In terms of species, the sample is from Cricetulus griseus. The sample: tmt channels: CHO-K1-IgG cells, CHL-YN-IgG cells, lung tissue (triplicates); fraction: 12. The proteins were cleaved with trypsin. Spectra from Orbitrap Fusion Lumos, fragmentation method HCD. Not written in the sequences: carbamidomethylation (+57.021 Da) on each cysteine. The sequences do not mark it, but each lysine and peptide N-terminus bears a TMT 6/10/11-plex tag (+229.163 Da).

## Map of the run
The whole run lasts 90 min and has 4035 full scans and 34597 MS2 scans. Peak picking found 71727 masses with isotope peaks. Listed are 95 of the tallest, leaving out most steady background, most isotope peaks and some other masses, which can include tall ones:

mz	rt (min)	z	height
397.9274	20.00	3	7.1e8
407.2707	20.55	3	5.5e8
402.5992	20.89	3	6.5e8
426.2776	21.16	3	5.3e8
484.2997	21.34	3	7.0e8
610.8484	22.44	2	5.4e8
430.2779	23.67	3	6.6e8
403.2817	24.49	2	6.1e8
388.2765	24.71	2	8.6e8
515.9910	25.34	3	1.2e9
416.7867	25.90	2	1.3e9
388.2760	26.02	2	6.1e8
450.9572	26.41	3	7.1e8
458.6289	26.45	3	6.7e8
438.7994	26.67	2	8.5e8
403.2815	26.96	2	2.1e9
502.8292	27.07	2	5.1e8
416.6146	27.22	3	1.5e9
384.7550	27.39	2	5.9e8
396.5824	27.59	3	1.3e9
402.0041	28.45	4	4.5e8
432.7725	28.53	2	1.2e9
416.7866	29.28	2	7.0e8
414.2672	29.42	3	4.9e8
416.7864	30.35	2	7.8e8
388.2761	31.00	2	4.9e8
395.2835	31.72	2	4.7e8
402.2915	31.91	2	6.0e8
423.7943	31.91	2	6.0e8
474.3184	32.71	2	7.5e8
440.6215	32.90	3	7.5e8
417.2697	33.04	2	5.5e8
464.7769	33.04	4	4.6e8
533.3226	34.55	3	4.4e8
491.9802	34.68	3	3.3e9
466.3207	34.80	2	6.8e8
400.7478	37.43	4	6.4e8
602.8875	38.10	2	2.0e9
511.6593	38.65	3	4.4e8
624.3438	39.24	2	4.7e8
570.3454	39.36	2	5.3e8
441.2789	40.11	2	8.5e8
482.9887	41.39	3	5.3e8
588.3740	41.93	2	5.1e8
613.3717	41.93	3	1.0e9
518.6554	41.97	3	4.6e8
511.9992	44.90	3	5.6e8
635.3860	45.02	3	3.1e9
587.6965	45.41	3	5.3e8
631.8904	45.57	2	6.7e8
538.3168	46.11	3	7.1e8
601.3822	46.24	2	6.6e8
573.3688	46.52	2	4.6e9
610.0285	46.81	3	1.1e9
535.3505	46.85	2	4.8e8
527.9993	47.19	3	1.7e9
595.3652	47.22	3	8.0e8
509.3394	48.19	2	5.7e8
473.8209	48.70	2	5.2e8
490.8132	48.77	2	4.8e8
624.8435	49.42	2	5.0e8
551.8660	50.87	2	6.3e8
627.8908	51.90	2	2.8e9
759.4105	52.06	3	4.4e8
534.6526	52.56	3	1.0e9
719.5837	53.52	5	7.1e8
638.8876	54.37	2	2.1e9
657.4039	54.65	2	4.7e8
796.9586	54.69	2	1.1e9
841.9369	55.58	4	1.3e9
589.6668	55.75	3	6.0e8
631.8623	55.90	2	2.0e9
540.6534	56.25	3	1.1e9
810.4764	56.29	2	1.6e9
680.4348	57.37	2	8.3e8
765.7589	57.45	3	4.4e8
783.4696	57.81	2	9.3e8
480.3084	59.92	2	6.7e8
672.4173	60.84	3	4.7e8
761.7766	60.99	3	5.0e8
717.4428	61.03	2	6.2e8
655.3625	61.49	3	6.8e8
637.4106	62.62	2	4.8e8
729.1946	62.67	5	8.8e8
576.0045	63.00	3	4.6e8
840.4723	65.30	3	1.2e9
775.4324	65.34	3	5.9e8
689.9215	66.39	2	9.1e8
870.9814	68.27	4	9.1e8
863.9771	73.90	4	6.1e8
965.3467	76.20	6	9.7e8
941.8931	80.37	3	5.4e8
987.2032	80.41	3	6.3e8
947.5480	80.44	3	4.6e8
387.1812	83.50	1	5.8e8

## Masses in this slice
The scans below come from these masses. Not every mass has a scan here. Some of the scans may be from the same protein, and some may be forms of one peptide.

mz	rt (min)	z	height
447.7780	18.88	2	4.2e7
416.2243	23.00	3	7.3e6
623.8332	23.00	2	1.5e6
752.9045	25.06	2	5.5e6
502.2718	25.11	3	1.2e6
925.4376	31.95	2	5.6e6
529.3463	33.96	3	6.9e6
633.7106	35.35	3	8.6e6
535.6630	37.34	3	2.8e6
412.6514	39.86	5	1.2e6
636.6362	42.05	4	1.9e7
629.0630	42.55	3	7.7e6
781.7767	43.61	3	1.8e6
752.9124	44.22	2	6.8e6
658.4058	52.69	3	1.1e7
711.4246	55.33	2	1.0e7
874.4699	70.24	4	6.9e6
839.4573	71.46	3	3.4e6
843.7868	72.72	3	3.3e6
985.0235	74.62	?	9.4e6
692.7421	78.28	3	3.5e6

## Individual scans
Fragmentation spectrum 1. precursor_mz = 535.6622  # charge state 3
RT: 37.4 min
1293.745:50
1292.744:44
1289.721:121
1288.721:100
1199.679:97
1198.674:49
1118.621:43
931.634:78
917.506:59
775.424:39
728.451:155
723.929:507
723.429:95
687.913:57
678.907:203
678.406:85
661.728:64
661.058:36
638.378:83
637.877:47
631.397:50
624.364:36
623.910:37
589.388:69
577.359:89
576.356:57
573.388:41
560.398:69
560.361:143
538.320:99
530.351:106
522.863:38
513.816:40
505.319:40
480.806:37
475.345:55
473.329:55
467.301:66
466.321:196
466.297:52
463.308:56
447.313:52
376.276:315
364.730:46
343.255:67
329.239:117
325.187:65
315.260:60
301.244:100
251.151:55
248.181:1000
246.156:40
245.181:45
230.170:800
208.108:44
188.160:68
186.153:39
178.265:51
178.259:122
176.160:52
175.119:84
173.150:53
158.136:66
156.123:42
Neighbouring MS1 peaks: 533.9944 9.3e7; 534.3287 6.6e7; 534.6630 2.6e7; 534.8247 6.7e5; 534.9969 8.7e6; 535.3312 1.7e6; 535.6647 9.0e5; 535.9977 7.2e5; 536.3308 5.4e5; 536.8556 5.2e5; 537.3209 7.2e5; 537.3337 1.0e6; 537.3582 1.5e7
Proposed peptide: none found

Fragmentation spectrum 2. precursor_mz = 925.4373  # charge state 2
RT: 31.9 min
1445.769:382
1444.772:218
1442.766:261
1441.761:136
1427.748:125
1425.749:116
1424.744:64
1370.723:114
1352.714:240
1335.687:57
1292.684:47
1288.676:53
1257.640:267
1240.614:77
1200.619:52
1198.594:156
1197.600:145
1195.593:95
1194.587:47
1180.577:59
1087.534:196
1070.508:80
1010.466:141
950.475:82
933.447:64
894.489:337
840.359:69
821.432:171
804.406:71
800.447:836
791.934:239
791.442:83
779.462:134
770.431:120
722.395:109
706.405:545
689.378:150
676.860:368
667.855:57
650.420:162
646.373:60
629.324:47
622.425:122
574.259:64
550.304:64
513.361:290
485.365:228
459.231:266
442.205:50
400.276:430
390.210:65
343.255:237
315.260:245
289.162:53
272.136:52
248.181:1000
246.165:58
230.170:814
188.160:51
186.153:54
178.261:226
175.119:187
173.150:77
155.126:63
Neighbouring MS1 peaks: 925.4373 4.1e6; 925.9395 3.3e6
Proposed peptide: no confident match

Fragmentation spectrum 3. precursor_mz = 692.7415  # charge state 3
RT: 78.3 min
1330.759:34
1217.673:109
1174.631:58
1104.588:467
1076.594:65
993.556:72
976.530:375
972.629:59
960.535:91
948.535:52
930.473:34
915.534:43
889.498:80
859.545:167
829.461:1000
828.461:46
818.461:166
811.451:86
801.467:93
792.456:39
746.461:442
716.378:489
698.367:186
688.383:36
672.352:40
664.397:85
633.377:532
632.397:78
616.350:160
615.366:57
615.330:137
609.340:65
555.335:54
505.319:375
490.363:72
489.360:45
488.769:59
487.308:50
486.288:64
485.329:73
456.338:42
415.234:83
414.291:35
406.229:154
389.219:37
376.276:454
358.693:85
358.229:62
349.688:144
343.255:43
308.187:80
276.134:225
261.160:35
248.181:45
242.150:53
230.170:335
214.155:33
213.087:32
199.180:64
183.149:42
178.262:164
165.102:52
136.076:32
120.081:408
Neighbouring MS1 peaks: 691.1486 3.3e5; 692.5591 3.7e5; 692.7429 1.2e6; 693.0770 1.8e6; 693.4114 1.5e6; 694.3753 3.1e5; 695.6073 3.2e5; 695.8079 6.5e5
Proposed peptide: QQETLFQLLIQEK
P(correct): 99%
Source protein: Inositol polyphosphate 1-phosphatase (LOC100755639, A0A9J7FBF3)
Peak annotations: {"imm. F": 120.08, "internal QL-CO": 214.16, "cleaved tag": 230.17, "internal QL": 242.15, "internal LF": 261.16, "internal FQ": 276.13, "y3-H2O 2+": 308.19, "b1": 358.23, "y1": 376.28, "internal LFQ": 389.22, "b2": 486.29, "y2-H2O": 487.31, "y2": 505.32, "b3": 615.33, "y3-H2O": 615.37, "y3-NH3": 616.35, "y3": 633.38, "a4": 688.38, "b4-H2O": 698.37, "b4": 716.38, "y4": 746.46, "a5": 801.47, "b5-H2O": 811.45, "b5": 829.46, "y5": 859.55, "a6": 948.54, "y6": 972.63, "b6": 976.53, "a7": 1076.59, "b7": 1104.59, "b8": 1217.67, "b9": 1330.76}

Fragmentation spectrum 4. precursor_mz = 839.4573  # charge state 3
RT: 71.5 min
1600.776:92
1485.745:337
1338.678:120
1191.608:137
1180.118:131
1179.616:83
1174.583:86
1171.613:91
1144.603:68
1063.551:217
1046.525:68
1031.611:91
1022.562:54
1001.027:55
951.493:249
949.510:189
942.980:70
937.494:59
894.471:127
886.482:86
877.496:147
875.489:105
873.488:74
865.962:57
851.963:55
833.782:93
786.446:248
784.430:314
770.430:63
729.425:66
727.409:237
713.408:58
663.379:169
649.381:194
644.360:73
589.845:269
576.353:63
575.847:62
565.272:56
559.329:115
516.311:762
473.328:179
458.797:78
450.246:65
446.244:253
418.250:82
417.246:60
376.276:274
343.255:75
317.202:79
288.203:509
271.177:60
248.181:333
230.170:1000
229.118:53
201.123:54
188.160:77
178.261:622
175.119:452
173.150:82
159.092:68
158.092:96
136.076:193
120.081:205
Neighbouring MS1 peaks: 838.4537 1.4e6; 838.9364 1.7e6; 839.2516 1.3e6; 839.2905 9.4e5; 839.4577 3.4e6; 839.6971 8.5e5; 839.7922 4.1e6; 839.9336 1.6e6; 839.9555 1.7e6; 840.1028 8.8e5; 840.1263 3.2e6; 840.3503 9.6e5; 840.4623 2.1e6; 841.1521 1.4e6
Proposed peptide: SELKDFFQNYGNVVELR
P(correct): 99%
Source protein: Ras GTPase-activating protein-binding protein 1 (G3bp1, A0A9J7JVX0)
Peak annotations: {"imm. F": 120.08, "imm. Y": 136.08, "y1-NH3": 158.09, "y1": 175.12, "internal VE-CO": 201.12, "internal VE": 229.12, "cleaved tag": 230.17, "y2-NH3": 271.18, "y2": 288.20, "b1": 317.20, "y3": 417.25, "a2": 418.25, "b2": 446.24, "b4 2+": 458.80, "y4": 516.31, "b3": 559.33, "b6 2+": 589.85, "b7 2+": 663.38, "b8 2+": 727.41, "y6": 729.43, "b9 2+": 784.43, "y7": 786.45, "parent-NH3 3+": 833.78, "b10 2+": 865.96, "b11 2+": 894.47, "b12-NH3 2+": 942.98, "y8": 949.51, "b12 2+": 951.49, "b13 2+": 1001.03, "b5": 1031.61, "y9-NH3": 1046.53, "y9": 1063.55, "y10-NH3": 1174.58, "y10": 1191.61, "y11": 1338.68, "y12": 1485.75, "y13": 1600.78}

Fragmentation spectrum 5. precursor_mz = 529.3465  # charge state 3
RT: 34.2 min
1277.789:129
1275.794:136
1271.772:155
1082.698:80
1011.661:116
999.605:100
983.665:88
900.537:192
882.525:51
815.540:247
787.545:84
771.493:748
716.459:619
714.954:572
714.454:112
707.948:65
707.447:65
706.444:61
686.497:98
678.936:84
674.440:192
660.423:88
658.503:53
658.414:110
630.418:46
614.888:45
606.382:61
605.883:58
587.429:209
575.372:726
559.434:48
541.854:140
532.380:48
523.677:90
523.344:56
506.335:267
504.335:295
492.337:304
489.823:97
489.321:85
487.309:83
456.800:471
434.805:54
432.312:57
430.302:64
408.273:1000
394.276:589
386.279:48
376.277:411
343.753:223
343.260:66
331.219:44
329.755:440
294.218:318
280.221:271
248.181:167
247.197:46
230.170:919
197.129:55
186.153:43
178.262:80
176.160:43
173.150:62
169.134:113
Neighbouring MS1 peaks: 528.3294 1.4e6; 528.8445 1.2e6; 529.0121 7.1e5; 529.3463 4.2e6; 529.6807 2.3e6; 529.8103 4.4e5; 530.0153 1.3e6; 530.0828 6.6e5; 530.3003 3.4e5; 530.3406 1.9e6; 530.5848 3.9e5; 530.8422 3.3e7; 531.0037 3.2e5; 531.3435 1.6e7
Proposed peptide: KVEPVAQK
P(correct): 99%
Source protein: Band 4.1-like protein 2 (Epb41l2, A0A061IIW3)
Peak annotations: {"internal PV-CO": 169.13, "internal PV": 197.13, "cleaved tag": 230.17, "b1 2+": 294.22, "b2 2+": 343.75, "y1": 376.28, "b3 2+": 408.27, "b4 2+": 456.80, "y2-NH3": 487.31, "y2": 504.34, "b5 2+": 506.34, "parent-H2O 3+": 523.34, "parent-NH3 3+": 523.68, "b6 2+": 541.85, "a1": 559.43, "y3": 575.37, "b1": 587.43, "b7 2+": 605.88, "b7 2+ 13C": 606.38, "a2": 658.50, "y4": 674.44, "b2": 686.50, "y5": 771.49, "a3": 787.55, "b3": 815.54, "y6-H2O": 882.53, "y6": 900.54, "a5": 983.67, "y7": 999.61, "b5": 1011.66, "b6": 1082.70}

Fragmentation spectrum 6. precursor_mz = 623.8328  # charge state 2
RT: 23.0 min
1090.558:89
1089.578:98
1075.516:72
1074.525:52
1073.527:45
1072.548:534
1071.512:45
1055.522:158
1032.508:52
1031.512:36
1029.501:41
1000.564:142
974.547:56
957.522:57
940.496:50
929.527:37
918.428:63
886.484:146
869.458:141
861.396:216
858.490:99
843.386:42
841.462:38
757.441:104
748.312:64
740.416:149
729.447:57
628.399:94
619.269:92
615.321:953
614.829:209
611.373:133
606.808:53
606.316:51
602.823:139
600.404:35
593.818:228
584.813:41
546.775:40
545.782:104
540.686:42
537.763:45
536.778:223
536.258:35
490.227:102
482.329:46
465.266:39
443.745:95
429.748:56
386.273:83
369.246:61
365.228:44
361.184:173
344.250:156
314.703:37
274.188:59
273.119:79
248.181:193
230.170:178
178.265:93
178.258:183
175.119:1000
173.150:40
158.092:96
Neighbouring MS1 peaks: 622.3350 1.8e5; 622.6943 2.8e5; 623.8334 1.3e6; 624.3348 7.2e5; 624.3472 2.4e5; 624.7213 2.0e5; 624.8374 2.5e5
Proposed peptide: RLEEEADR
P(correct): 99%
Source protein: Cullin-4B (A0A8C2LCL8)
Peak annotations: {"y1-NH3": 158.09, "y1": 175.12, "cleaved tag": 230.17, "y2-NH3": 273.12, "y3": 361.18, "b1": 386.27, "b5 2+": 443.75, "b2-NH3": 482.33, "y4": 490.23, "b7 2+": 536.78, "a3": 600.40, "b3-NH3": 611.37, "parent-H2O 2+": 614.83, "parent-NH3 2+": 615.32, "y5": 619.27, "b3": 628.40, "a4": 729.45, "b4-NH3": 740.42, "y6": 748.31, "b4": 757.44, "y7-H2O": 843.39, "a5": 858.49, "y7": 861.40, "b5-NH3": 869.46, "b5": 886.48, "a6": 929.53, "b6-NH3": 940.50, "b6": 957.52, "b7-NH3": 1055.52, "b7": 1072.55}

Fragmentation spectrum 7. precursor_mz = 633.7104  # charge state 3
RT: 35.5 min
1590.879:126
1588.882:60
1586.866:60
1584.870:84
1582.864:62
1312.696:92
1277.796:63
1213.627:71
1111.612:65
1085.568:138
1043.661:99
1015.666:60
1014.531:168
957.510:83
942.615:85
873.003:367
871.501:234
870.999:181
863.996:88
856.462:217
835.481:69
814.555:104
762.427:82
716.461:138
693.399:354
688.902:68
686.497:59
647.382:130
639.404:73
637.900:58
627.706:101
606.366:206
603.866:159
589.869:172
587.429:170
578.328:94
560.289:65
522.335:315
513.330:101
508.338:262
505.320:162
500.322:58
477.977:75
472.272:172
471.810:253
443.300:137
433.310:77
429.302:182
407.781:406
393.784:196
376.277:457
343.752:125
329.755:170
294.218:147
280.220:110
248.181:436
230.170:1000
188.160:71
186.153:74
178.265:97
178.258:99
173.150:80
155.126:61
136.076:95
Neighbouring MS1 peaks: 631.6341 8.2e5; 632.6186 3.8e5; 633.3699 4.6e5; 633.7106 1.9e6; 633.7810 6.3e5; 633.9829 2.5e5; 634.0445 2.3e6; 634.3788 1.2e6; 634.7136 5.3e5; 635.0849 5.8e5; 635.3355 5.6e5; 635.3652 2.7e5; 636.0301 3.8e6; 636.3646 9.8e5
Proposed peptide: KVQAGTYSTEK
P(correct): 99%
Source protein: Neuroguidin (Ngdn, G3HDG3)
Peak annotations: {"imm. Y": 136.08, "cleaved tag": 230.17, "b1 2+": 294.22, "b2 2+": 343.75, "y1": 376.28, "b3 2+": 407.78, "b4 2+": 443.30, "b5 2+": 471.81, "y2": 505.32, "b6-H2O 2+": 513.33, "b6 2+": 522.34, "b1": 587.43, "b7 2+": 603.87, "y3": 606.37, "parent-H2O 3+": 627.71, "b8 2+": 647.38, "b2": 686.50, "b9-H2O 2+": 688.90, "y4": 693.40, "b10 2+": 762.43, "b3": 814.56, "y5": 856.46, "b5": 942.62, "y6": 957.51, "y7": 1014.53, "a6": 1015.67, "b6": 1043.66, "y8": 1085.57, "y9": 1213.63, "y10": 1312.70}

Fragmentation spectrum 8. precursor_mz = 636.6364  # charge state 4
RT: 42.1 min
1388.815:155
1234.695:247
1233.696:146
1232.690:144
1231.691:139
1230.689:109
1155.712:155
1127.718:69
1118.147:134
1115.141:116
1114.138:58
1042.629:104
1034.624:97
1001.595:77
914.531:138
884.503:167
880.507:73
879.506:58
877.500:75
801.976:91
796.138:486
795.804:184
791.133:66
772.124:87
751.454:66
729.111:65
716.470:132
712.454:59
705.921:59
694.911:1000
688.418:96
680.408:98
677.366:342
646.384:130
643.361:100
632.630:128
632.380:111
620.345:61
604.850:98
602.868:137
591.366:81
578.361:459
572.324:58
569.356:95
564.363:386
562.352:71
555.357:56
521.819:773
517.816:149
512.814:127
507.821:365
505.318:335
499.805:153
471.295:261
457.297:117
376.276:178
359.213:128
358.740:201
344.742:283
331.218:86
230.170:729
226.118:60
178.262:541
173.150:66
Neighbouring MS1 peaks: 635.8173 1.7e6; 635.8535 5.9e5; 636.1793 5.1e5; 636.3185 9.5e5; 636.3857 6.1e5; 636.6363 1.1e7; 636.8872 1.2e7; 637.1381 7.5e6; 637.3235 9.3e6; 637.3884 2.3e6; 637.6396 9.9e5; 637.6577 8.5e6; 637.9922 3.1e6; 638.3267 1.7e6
Proposed peptide: EKPQTLPSAVKGDEK
P(correct): 99%
Source protein: Nuclear inhibitor of protein phosphatase 1 (Ppp1r8, G3H203)
Peak annotations: {"internal PQ": 226.12, "cleaved tag": 230.17, "a1": 331.22, "b2 2+": 358.74, "b1": 359.21, "y1": 376.28, "b4 2+": 471.30, "y2": 505.32, "b5-H2O 2+": 512.81, "y5 2+": 517.82, "b5 2+": 521.82, "b6-H2O 2+": 569.36, "b6 2+": 578.36, "y7 2+": 602.87, "y3": 620.35, "parent-NH3 4+": 632.38, "parent-NH3 4+ 13C": 632.63, "y8 2+": 646.38, "y4": 677.37, "b13 3+": 680.41, "y9 2+": 694.91, "b9 2+": 705.92, "internal PSAVK": 712.45, "b2": 716.47, "y14 3+": 729.11, "y10 2+": 751.45, "y11 2+": 801.98, "y13 2+": 914.53, "y5": 1034.62, "b5": 1042.63, "a6": 1127.72, "b6": 1155.71, "y9": 1388.82}

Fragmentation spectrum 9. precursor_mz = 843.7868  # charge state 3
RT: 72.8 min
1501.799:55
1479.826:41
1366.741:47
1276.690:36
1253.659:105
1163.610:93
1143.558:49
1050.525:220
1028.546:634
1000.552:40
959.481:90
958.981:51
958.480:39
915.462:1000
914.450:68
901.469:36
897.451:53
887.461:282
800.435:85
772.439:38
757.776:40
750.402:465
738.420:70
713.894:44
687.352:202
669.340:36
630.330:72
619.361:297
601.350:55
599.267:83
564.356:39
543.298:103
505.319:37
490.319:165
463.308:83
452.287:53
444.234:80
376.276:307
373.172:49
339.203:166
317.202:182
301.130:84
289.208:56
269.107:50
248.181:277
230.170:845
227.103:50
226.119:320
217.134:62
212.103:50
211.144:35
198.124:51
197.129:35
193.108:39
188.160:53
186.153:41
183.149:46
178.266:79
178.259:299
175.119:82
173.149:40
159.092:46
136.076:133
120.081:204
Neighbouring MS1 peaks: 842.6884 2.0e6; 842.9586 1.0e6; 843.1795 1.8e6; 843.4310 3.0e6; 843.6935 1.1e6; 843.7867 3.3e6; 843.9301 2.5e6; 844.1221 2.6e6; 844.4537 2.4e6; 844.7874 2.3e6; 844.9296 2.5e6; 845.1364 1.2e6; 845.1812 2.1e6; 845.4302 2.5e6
Proposed peptide: SPESGLDLPQLLYHMENK
P(correct): 99%
Source protein: Inositol polyphosphate 1-phosphatase (LOC100755639, A0A9J7FBF3)
Peak annotations: {"imm. Y": 136.08, "internal LP-CO": 183.15, "internal PQ-CO": 198.12, "internal LP": 211.14, "internal PQ": 226.12, "internal PE": 227.10, "cleaved tag": 230.17, "internal HM": 269.11, "a1": 289.21, "internal YH": 301.13, "b1": 317.20, "internal LPQ": 339.20, "internal SGLD": 373.17, "y1": 376.28, "y5 2+": 444.23, "internal LPQL": 452.29, "y2": 490.32, "b3": 543.30, "internal PESGLD": 599.27, "y3-H2O": 601.35, "y3": 619.36, "b4": 630.33, "b5-H2O": 669.34, "b5": 687.35, "y4": 750.40, "a6": 772.44, "b6": 800.44, "y5": 887.46, "b7-H2O": 897.45, "b7": 915.46, "a8": 1000.55, "b8": 1028.55, "y6": 1050.53, "y7": 1163.61, "b10": 1253.66, "y8": 1276.69, "b11": 1366.74, "b12": 1479.83, "y10": 1501.80}

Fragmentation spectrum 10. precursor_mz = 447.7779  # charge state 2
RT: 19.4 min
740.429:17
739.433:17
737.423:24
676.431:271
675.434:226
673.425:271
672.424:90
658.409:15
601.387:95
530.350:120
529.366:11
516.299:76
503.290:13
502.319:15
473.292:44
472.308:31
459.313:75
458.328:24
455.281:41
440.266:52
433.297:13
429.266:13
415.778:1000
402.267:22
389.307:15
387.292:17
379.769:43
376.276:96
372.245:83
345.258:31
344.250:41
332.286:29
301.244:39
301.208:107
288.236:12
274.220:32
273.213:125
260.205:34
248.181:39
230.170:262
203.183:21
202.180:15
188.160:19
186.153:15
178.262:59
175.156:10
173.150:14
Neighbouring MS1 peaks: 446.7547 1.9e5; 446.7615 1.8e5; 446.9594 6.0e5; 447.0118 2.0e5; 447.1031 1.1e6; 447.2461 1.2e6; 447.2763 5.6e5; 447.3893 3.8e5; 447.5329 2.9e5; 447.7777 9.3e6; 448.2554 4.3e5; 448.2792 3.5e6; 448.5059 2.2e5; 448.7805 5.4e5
Proposed peptide: unassigned

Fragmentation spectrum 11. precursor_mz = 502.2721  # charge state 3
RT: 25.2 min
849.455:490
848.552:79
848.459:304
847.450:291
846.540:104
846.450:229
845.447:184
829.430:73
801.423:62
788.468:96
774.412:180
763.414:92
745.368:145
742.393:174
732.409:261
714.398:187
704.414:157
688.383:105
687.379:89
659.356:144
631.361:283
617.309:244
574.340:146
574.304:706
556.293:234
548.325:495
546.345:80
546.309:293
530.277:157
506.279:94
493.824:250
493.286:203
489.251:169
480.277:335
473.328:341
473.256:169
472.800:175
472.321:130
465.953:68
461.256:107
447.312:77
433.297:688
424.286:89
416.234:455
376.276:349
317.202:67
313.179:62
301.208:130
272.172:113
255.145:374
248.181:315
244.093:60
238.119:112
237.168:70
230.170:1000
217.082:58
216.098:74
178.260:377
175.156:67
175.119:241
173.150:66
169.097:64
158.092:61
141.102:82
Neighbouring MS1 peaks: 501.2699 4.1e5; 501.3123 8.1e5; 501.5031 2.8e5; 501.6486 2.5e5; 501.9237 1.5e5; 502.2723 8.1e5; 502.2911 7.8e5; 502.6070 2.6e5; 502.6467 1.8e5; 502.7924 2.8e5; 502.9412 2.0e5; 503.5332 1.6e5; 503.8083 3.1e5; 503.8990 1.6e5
Proposed peptide: GSDQAGADTPK
P(correct): 90%
Source protein: Band 4.1-like protein 2 (Epb41l2, A0A061IIW3)
Peak annotations: {"cleaved tag": 230.17, "y2 2+": 237.17, "y1": 376.28, "a3": 461.26, "y2": 473.33, "b3": 489.25, "b4": 617.31, "b6": 745.37}

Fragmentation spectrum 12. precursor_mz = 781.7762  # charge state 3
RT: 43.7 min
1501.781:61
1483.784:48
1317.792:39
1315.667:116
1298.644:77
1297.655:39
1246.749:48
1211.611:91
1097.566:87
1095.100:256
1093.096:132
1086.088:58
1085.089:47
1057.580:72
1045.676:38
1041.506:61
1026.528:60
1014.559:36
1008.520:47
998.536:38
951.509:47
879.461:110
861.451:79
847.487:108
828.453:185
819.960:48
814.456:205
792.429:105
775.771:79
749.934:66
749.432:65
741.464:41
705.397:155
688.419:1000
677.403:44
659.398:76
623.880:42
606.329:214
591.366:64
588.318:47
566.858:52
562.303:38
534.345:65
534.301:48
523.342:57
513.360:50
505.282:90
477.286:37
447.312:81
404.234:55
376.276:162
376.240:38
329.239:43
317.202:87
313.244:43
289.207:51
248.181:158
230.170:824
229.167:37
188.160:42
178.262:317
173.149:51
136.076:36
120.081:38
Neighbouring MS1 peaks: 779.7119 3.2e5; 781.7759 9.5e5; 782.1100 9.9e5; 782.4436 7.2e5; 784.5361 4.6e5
Proposed peptide: SSTTVSSFANSKPGSAK
P(correct): 99%
Source protein: Cullin-4B (A0A8C2LCL8)
Peak annotations: {"imm. F": 120.08, "cleaved tag": 230.17, "a1": 289.21, "b1": 317.20, "a2": 376.24, "y1": 376.28, "b2": 404.23, "y2": 447.31, "a3": 477.29, "b3": 505.28, "y6 2+": 523.34, "y3": 534.35, "y7 2+": 566.86, "b4-H2O": 588.32, "y4": 591.37, "b4": 606.33, "y8 2+": 623.88, "y9 2+": 659.40, "a5": 677.40, "y5": 688.42, "b5": 705.40, "parent-H2O 3+": 775.77, "b6": 792.43, "y12 2+": 819.96, "b12 2+": 828.45, "b7-H2O": 861.45, "b7": 879.46, "a8": 998.54, "b8-H2O": 1008.52, "b8": 1026.53, "y6": 1045.68, "b9": 1097.57, "b10": 1211.61, "y8": 1246.75, "b11": 1298.64, "y9": 1317.79}

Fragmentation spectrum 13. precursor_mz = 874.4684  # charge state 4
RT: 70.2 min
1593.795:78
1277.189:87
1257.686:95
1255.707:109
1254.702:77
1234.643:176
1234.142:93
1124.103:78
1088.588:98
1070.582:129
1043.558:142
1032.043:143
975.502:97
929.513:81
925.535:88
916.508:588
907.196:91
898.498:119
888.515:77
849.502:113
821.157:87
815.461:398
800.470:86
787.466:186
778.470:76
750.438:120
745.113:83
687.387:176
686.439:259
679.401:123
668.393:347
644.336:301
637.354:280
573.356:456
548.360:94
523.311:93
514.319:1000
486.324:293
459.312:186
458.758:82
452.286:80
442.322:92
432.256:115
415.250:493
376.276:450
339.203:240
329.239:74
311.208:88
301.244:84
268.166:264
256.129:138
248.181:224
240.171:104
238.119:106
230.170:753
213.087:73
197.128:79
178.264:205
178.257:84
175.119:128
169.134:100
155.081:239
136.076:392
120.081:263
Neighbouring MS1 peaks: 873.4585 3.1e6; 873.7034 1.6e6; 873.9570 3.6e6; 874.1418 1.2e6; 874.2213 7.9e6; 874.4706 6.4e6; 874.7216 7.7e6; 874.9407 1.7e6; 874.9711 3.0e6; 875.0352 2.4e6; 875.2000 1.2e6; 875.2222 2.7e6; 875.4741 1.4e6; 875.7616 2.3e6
Proposed peptide: ATGIDLENIVYYKDDTHYFVMTAK
P(correct): 90%
Source protein: [F-actin]-monooxygenase MICAL1 (Mical1, A0A9J7JDS3)
Peak annotations: {"imm. F": 120.08, "imm. Y": 136.08, "cleaved tag": 230.17, "y1": 376.28, "y3": 548.36, "y4": 679.40, "b5": 687.39, "y5": 778.47, "b6": 800.47, "y6": 925.54, "b7": 929.51, "b8": 1043.56, "y7-H2O": 1070.58, "b10": 1255.71}
Probably mixed in: GQVPGFTPGLAILQVGDRDDSNLYINM(+15.99)K, 4+, precursor 873.97. Ions: b2 415.25, b3 514.32, y2 523.31, y3 637.35, b5 668.39, y4 750.44, b6 815.46, b7 916.51, b11 1254.70

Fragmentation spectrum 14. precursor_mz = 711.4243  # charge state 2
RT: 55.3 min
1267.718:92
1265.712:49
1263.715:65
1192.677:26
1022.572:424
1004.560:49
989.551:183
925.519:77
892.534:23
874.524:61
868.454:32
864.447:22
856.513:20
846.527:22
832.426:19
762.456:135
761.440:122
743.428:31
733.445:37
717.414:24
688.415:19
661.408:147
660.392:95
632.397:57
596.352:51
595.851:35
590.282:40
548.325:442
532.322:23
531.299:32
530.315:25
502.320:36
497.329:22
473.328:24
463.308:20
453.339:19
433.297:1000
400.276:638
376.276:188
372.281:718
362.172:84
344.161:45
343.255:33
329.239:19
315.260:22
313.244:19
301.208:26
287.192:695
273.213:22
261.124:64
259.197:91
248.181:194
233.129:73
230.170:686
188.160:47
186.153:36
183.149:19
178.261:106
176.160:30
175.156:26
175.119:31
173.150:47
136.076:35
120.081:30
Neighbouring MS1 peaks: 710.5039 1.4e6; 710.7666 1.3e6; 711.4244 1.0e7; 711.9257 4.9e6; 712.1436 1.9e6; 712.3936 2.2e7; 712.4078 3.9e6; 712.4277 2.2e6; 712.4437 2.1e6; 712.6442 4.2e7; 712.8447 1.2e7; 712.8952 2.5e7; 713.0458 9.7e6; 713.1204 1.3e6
Proposed peptide: no confident match

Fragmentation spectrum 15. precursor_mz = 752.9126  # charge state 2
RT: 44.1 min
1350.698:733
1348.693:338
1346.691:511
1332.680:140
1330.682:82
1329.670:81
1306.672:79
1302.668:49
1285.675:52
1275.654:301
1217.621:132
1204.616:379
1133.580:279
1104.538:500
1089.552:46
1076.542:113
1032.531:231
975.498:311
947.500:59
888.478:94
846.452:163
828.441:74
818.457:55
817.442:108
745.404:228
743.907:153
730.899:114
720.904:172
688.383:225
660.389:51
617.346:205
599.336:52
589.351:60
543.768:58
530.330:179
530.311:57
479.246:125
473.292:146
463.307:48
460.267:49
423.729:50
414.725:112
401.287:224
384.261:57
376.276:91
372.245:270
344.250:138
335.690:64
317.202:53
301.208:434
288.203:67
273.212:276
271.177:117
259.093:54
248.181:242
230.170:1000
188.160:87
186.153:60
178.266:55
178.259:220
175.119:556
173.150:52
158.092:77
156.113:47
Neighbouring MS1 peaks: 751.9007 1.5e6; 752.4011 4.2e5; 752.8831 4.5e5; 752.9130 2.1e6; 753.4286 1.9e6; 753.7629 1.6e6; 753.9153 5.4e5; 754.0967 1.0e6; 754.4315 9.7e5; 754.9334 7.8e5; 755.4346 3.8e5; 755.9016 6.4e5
Proposed peptide: AATGSAGTEELLR
P(correct): 99%
Source protein: [F-actin]-monooxygenase MICAL1 (Mical1, A0A9J7JDS3)
Peak annotations: {"y1-NH3": 158.09, "y1": 175.12, "cleaved tag": 230.17, "internal EE": 259.09, "y2-NH3": 271.18, "a1": 273.21, "y2": 288.20, "b1": 301.21, "a2": 344.25, "b2": 372.25, "y3-NH3": 384.26, "y3": 401.29, "b3": 473.29, "b4": 530.31, "y4": 530.33, "a5": 589.35, "b5-H2O": 599.34, "b5": 617.35, "a6": 660.39, "b6": 688.38, "parent-H2O 2+": 743.91, "b7": 745.40, "y7": 817.44, "a8": 818.46, "b8-H2O": 828.44, "b8": 846.45, "y8": 888.48, "a9": 947.50, "b9": 975.50, "y10": 1032.53, "a10": 1076.54, "b10": 1104.54, "y11": 1133.58, "y12": 1204.62, "b11": 1217.62}

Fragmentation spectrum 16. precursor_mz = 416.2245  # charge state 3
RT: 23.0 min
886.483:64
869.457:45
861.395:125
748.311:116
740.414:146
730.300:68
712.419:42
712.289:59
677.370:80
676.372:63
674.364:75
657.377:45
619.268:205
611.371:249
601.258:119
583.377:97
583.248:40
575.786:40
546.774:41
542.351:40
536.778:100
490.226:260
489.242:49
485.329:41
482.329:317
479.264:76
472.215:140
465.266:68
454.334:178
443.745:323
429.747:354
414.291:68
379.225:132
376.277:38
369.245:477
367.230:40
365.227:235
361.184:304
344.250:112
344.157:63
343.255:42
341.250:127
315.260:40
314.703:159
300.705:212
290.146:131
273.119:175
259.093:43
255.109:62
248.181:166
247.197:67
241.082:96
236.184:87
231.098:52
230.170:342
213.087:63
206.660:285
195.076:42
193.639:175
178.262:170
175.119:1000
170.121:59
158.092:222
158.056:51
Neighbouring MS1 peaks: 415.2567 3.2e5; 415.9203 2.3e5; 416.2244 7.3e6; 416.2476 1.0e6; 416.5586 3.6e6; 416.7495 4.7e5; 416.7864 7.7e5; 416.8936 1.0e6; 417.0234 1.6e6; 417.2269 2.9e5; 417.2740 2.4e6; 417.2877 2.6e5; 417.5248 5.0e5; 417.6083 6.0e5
Same neutral mass as scan 6, at another charge and at about the same time. The peaks in common include scan 6's b5 2+, b7 2+, y1, y3, y4, y5, y6 and y7.
Proposed peptide: RLEEEADR
P(correct): 99%
Source protein: Cullin-4B (A0A8C2LCL8)
Peak annotations: {"y1-NH3": 158.09, "y1": 175.12, "b1 2+": 193.64, "cleaved tag": 230.17, "internal EE-CO": 231.10, "internal EE-H2O": 241.08, "internal EE": 259.09, "y2-NH3": 273.12, "y2": 290.15, "b3 2+": 314.70, "y3-NH3": 344.16, "y3": 361.18, "b4 2+": 379.23, "b5 2+": 443.75, "y4-H2O": 472.22, "b6 2+": 479.26, "b2-NH3": 482.33, "y4": 490.23, "b7 2+": 536.78, "y5-H2O": 601.26, "b3-NH3": 611.37, "y5": 619.27, "y6-H2O": 730.30, "b4-NH3": 740.41, "y6": 748.31, "y7": 861.40, "b5-NH3": 869.46, "b5": 886.48}

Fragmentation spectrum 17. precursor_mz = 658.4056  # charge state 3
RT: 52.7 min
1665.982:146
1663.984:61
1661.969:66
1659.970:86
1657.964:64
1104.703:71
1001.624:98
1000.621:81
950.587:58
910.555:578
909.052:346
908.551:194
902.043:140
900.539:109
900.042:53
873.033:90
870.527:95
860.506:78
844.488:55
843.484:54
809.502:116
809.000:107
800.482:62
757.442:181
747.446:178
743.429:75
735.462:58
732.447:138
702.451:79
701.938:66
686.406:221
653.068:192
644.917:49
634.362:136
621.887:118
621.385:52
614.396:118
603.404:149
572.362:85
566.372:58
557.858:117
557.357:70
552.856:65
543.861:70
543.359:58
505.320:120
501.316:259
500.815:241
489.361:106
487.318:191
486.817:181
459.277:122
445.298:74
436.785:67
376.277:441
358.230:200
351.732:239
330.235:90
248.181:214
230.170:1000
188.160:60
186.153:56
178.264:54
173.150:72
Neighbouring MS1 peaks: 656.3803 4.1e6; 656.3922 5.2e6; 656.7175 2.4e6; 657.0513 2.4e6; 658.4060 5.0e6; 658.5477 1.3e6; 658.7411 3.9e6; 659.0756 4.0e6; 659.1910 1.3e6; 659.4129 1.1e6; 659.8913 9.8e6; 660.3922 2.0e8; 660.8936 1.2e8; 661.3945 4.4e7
Proposed peptide: KDLGQLQENLK
P(correct): 99%
Source protein: Cell division cycle and apoptosis regulator protein 1 (Ccar1, A0A8C2MN40)
Peak annotations: {"cleaved tag": 230.17, "b2 2+": 351.73, "y1": 376.28, "b4 2+": 436.79, "y2": 489.36, "b5 2+": 500.82, "b5 2+ 13C": 501.32, "b6 2+": 557.36, "y3": 603.40, "b7 2+": 621.39, "b2": 702.45, "y4": 732.45, "y5-NH3": 843.48, "y5-NH3 13C": 844.49, "y5": 860.51, "b5": 1000.62, "b5 13C": 1001.62}

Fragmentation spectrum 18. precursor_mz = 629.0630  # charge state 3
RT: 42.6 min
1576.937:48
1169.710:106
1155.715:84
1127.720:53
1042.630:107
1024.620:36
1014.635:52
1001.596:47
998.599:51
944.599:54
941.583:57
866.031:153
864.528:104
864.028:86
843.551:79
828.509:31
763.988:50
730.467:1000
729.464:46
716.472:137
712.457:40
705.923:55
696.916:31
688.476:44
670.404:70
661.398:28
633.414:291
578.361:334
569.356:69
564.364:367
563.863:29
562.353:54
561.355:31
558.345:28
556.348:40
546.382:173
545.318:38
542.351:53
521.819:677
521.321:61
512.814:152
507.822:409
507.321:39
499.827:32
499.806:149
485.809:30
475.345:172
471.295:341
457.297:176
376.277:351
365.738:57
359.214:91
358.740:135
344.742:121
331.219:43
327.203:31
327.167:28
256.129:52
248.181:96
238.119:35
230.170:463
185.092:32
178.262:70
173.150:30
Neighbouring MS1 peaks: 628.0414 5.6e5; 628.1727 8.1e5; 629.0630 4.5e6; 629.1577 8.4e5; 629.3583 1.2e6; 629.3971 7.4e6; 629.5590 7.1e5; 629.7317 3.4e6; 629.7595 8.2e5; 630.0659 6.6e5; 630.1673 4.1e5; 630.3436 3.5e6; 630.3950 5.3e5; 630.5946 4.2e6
Compared with scan 8, the neutral mass is about 658.35 Da lighter. Recurring here: scan 8's b2 2+, b4 2+, b5, b5 2+, b6, b6 2+, b9 2+ and y1. Shifted by that mass, divided by the ion's charge: scan 8's y9 to 730.47 (y5 here), y9 2+ to 365.74 (y5 2+ here).
Proposed peptide: EKPQTLPSAVK
P(correct): 99%
Source protein: Nuclear inhibitor of protein phosphatase 1 (Ppp1r8, G3H203)
Peak annotations: {"internal PS": 185.09, "cleaved tag": 230.17, "internal PSA-H2O": 238.12, "internal PSA": 256.13, "internal PQT": 327.17, "a1": 331.22, "b2 2+": 358.74, "b1": 359.21, "y5 2+": 365.74, "y1": 376.28, "b4 2+": 471.30, "y2": 475.35, "b5-H2O 2+": 512.81, "b5 2+": 521.82, "y3": 546.38, "b6-H2O 2+": 569.36, "b6 2+": 578.36, "y4": 633.41, "b8-H2O 2+": 661.40, "b8 2+": 670.40, "a2": 688.48, "b9-H2O 2+": 696.92, "b9 2+": 705.92, "y5-H2O": 712.46, "b2": 716.47, "y5": 730.47, "y10 2+": 763.99, "y6": 843.55, "b4": 941.58, "y7": 944.60, "a5": 1014.64, "b5-H2O": 1024.62, "b5": 1042.63, "a6": 1127.72, "b6": 1155.72, "y9": 1169.71}

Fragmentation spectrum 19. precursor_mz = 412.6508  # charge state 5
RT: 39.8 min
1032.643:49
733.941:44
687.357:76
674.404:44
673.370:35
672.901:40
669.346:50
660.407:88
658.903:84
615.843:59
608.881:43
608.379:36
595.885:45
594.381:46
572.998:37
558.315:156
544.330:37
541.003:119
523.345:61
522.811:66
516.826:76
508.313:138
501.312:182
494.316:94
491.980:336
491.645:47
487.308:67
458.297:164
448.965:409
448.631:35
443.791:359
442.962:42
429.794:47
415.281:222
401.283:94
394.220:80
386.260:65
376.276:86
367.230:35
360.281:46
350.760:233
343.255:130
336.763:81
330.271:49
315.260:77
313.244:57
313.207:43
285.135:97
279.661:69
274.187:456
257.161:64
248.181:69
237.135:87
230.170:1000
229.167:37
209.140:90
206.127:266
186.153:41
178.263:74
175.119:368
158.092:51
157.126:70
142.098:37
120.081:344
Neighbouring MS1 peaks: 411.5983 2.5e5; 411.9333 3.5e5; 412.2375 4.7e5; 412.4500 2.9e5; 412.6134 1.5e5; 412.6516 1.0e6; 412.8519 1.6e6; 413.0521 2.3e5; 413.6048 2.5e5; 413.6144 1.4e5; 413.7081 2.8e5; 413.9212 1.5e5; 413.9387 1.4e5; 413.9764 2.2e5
Proposed peptide: IKEGEKEFHVR
P(correct): 99%
Source protein: 1-alkyl-2-acetylglycerophosphocholine esterase (H671_2g6450, A0A061IHN3)
Peak annotations: {"imm. F": 120.08, "y1-NH3": 158.09, "y1": 175.12, "y3 2+": 206.13, "internal HV-CO": 209.14, "cleaved tag": 230.17, "internal HV": 237.14, "y2-NH3": 257.16, "y2": 274.19, "y4 2+": 279.66, "internal FH": 285.14, "a1": 315.26, "b1": 343.26, "b2 2+": 350.76, "y3-NH3": 394.22, "b3 2+": 415.28, "b4 2+": 443.79, "b6 3+": 458.30, "internal KE": 487.31, "b7 3+": 501.31, "b5 2+": 508.31, "y6 2+": 522.81, "internal KEG": 544.33, "y4": 558.32, "y10 3+": 573.00, "y8 2+": 615.84, "y5-H2O": 669.35, "internal KEGE": 673.37, "y5": 687.36}

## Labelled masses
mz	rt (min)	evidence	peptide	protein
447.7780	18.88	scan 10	unlabelled	-
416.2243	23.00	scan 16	RLEEEADR	Cullin-4B (A0A8C2LCL8)
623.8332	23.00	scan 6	RLEEEADR	Cullin-4B (A0A8C2LCL8)
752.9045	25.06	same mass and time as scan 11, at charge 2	GSDQAGADTPK	Epb41l2
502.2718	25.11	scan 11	GSDQAGADTPK	Epb41l2
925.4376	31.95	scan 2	unlabelled	-
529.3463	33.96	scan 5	KVEPVAQK	Epb41l2
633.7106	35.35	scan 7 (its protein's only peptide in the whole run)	KVQAGTYSTEK	Ngdn (rests on one peptide)
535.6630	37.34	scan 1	unlabelled	-
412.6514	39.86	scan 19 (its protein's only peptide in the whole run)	IKEGEKEFHVR	1-alkyl-2-acetylglycerophosphocholine esterase (A0A061IHN3) (rests on one peptide)
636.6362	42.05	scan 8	EKPQTLPSAVKGDEK	Ppp1r8
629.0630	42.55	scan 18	EKPQTLPSAVK	Ppp1r8
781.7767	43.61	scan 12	SSTTVSSFANSKPGSAK	Cullin-4B (A0A8C2LCL8)
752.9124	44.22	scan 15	AATGSAGTEELLR	Mical1
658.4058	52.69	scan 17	KDLGQLQENLK	Ccar1
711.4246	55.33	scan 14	unlabelled	-
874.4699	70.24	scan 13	ATGIDLENIVYYKDDTHYFVMTAK	Mical1
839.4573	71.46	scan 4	SELKDFFQNYGNVVELR	G3bp1
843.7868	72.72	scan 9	SPESGLDLPQLLYHMENK	Inositol polyphosphate 1-phosphatase (A0A9J7FBF3)
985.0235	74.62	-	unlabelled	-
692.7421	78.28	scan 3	QQETLFQLLIQEK	Inositol polyphosphate 1-phosphatase (A0A9J7FBF3)

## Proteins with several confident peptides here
- Scans 3 and 9: 2 peptides of Inositol polyphosphate 1-phosphatase (LOC100755639, A0A9J7FBF3). These scans cover residues 24-36 and 339-356 of its 397 residues.
- Scans 5 and 11: 2 peptides of Band 4.1-like protein 2 (Epb41l2, A0A061IIW3). These scans cover residues 14-24 and 770-777 of its 1050 residues.
- Scans 6, 12 and 16: 2 peptides of Cullin-4B (A0A8C2LCL8). These scans cover residues 236-252 and 477-484 of its 970 residues.
- Scans 8 and 18: 2 peptides of Nuclear inhibitor of protein phosphatase 1 (Ppp1r8, G3H203). These scans cover residues 128-142 of its 351 residues.
- Scans 13 and 15: 2 peptides of [F-actin]-monooxygenase MICAL1 (Mical1, A0A9J7JDS3). These scans cover residues 276-299 and 503-515 of its 1054 residues.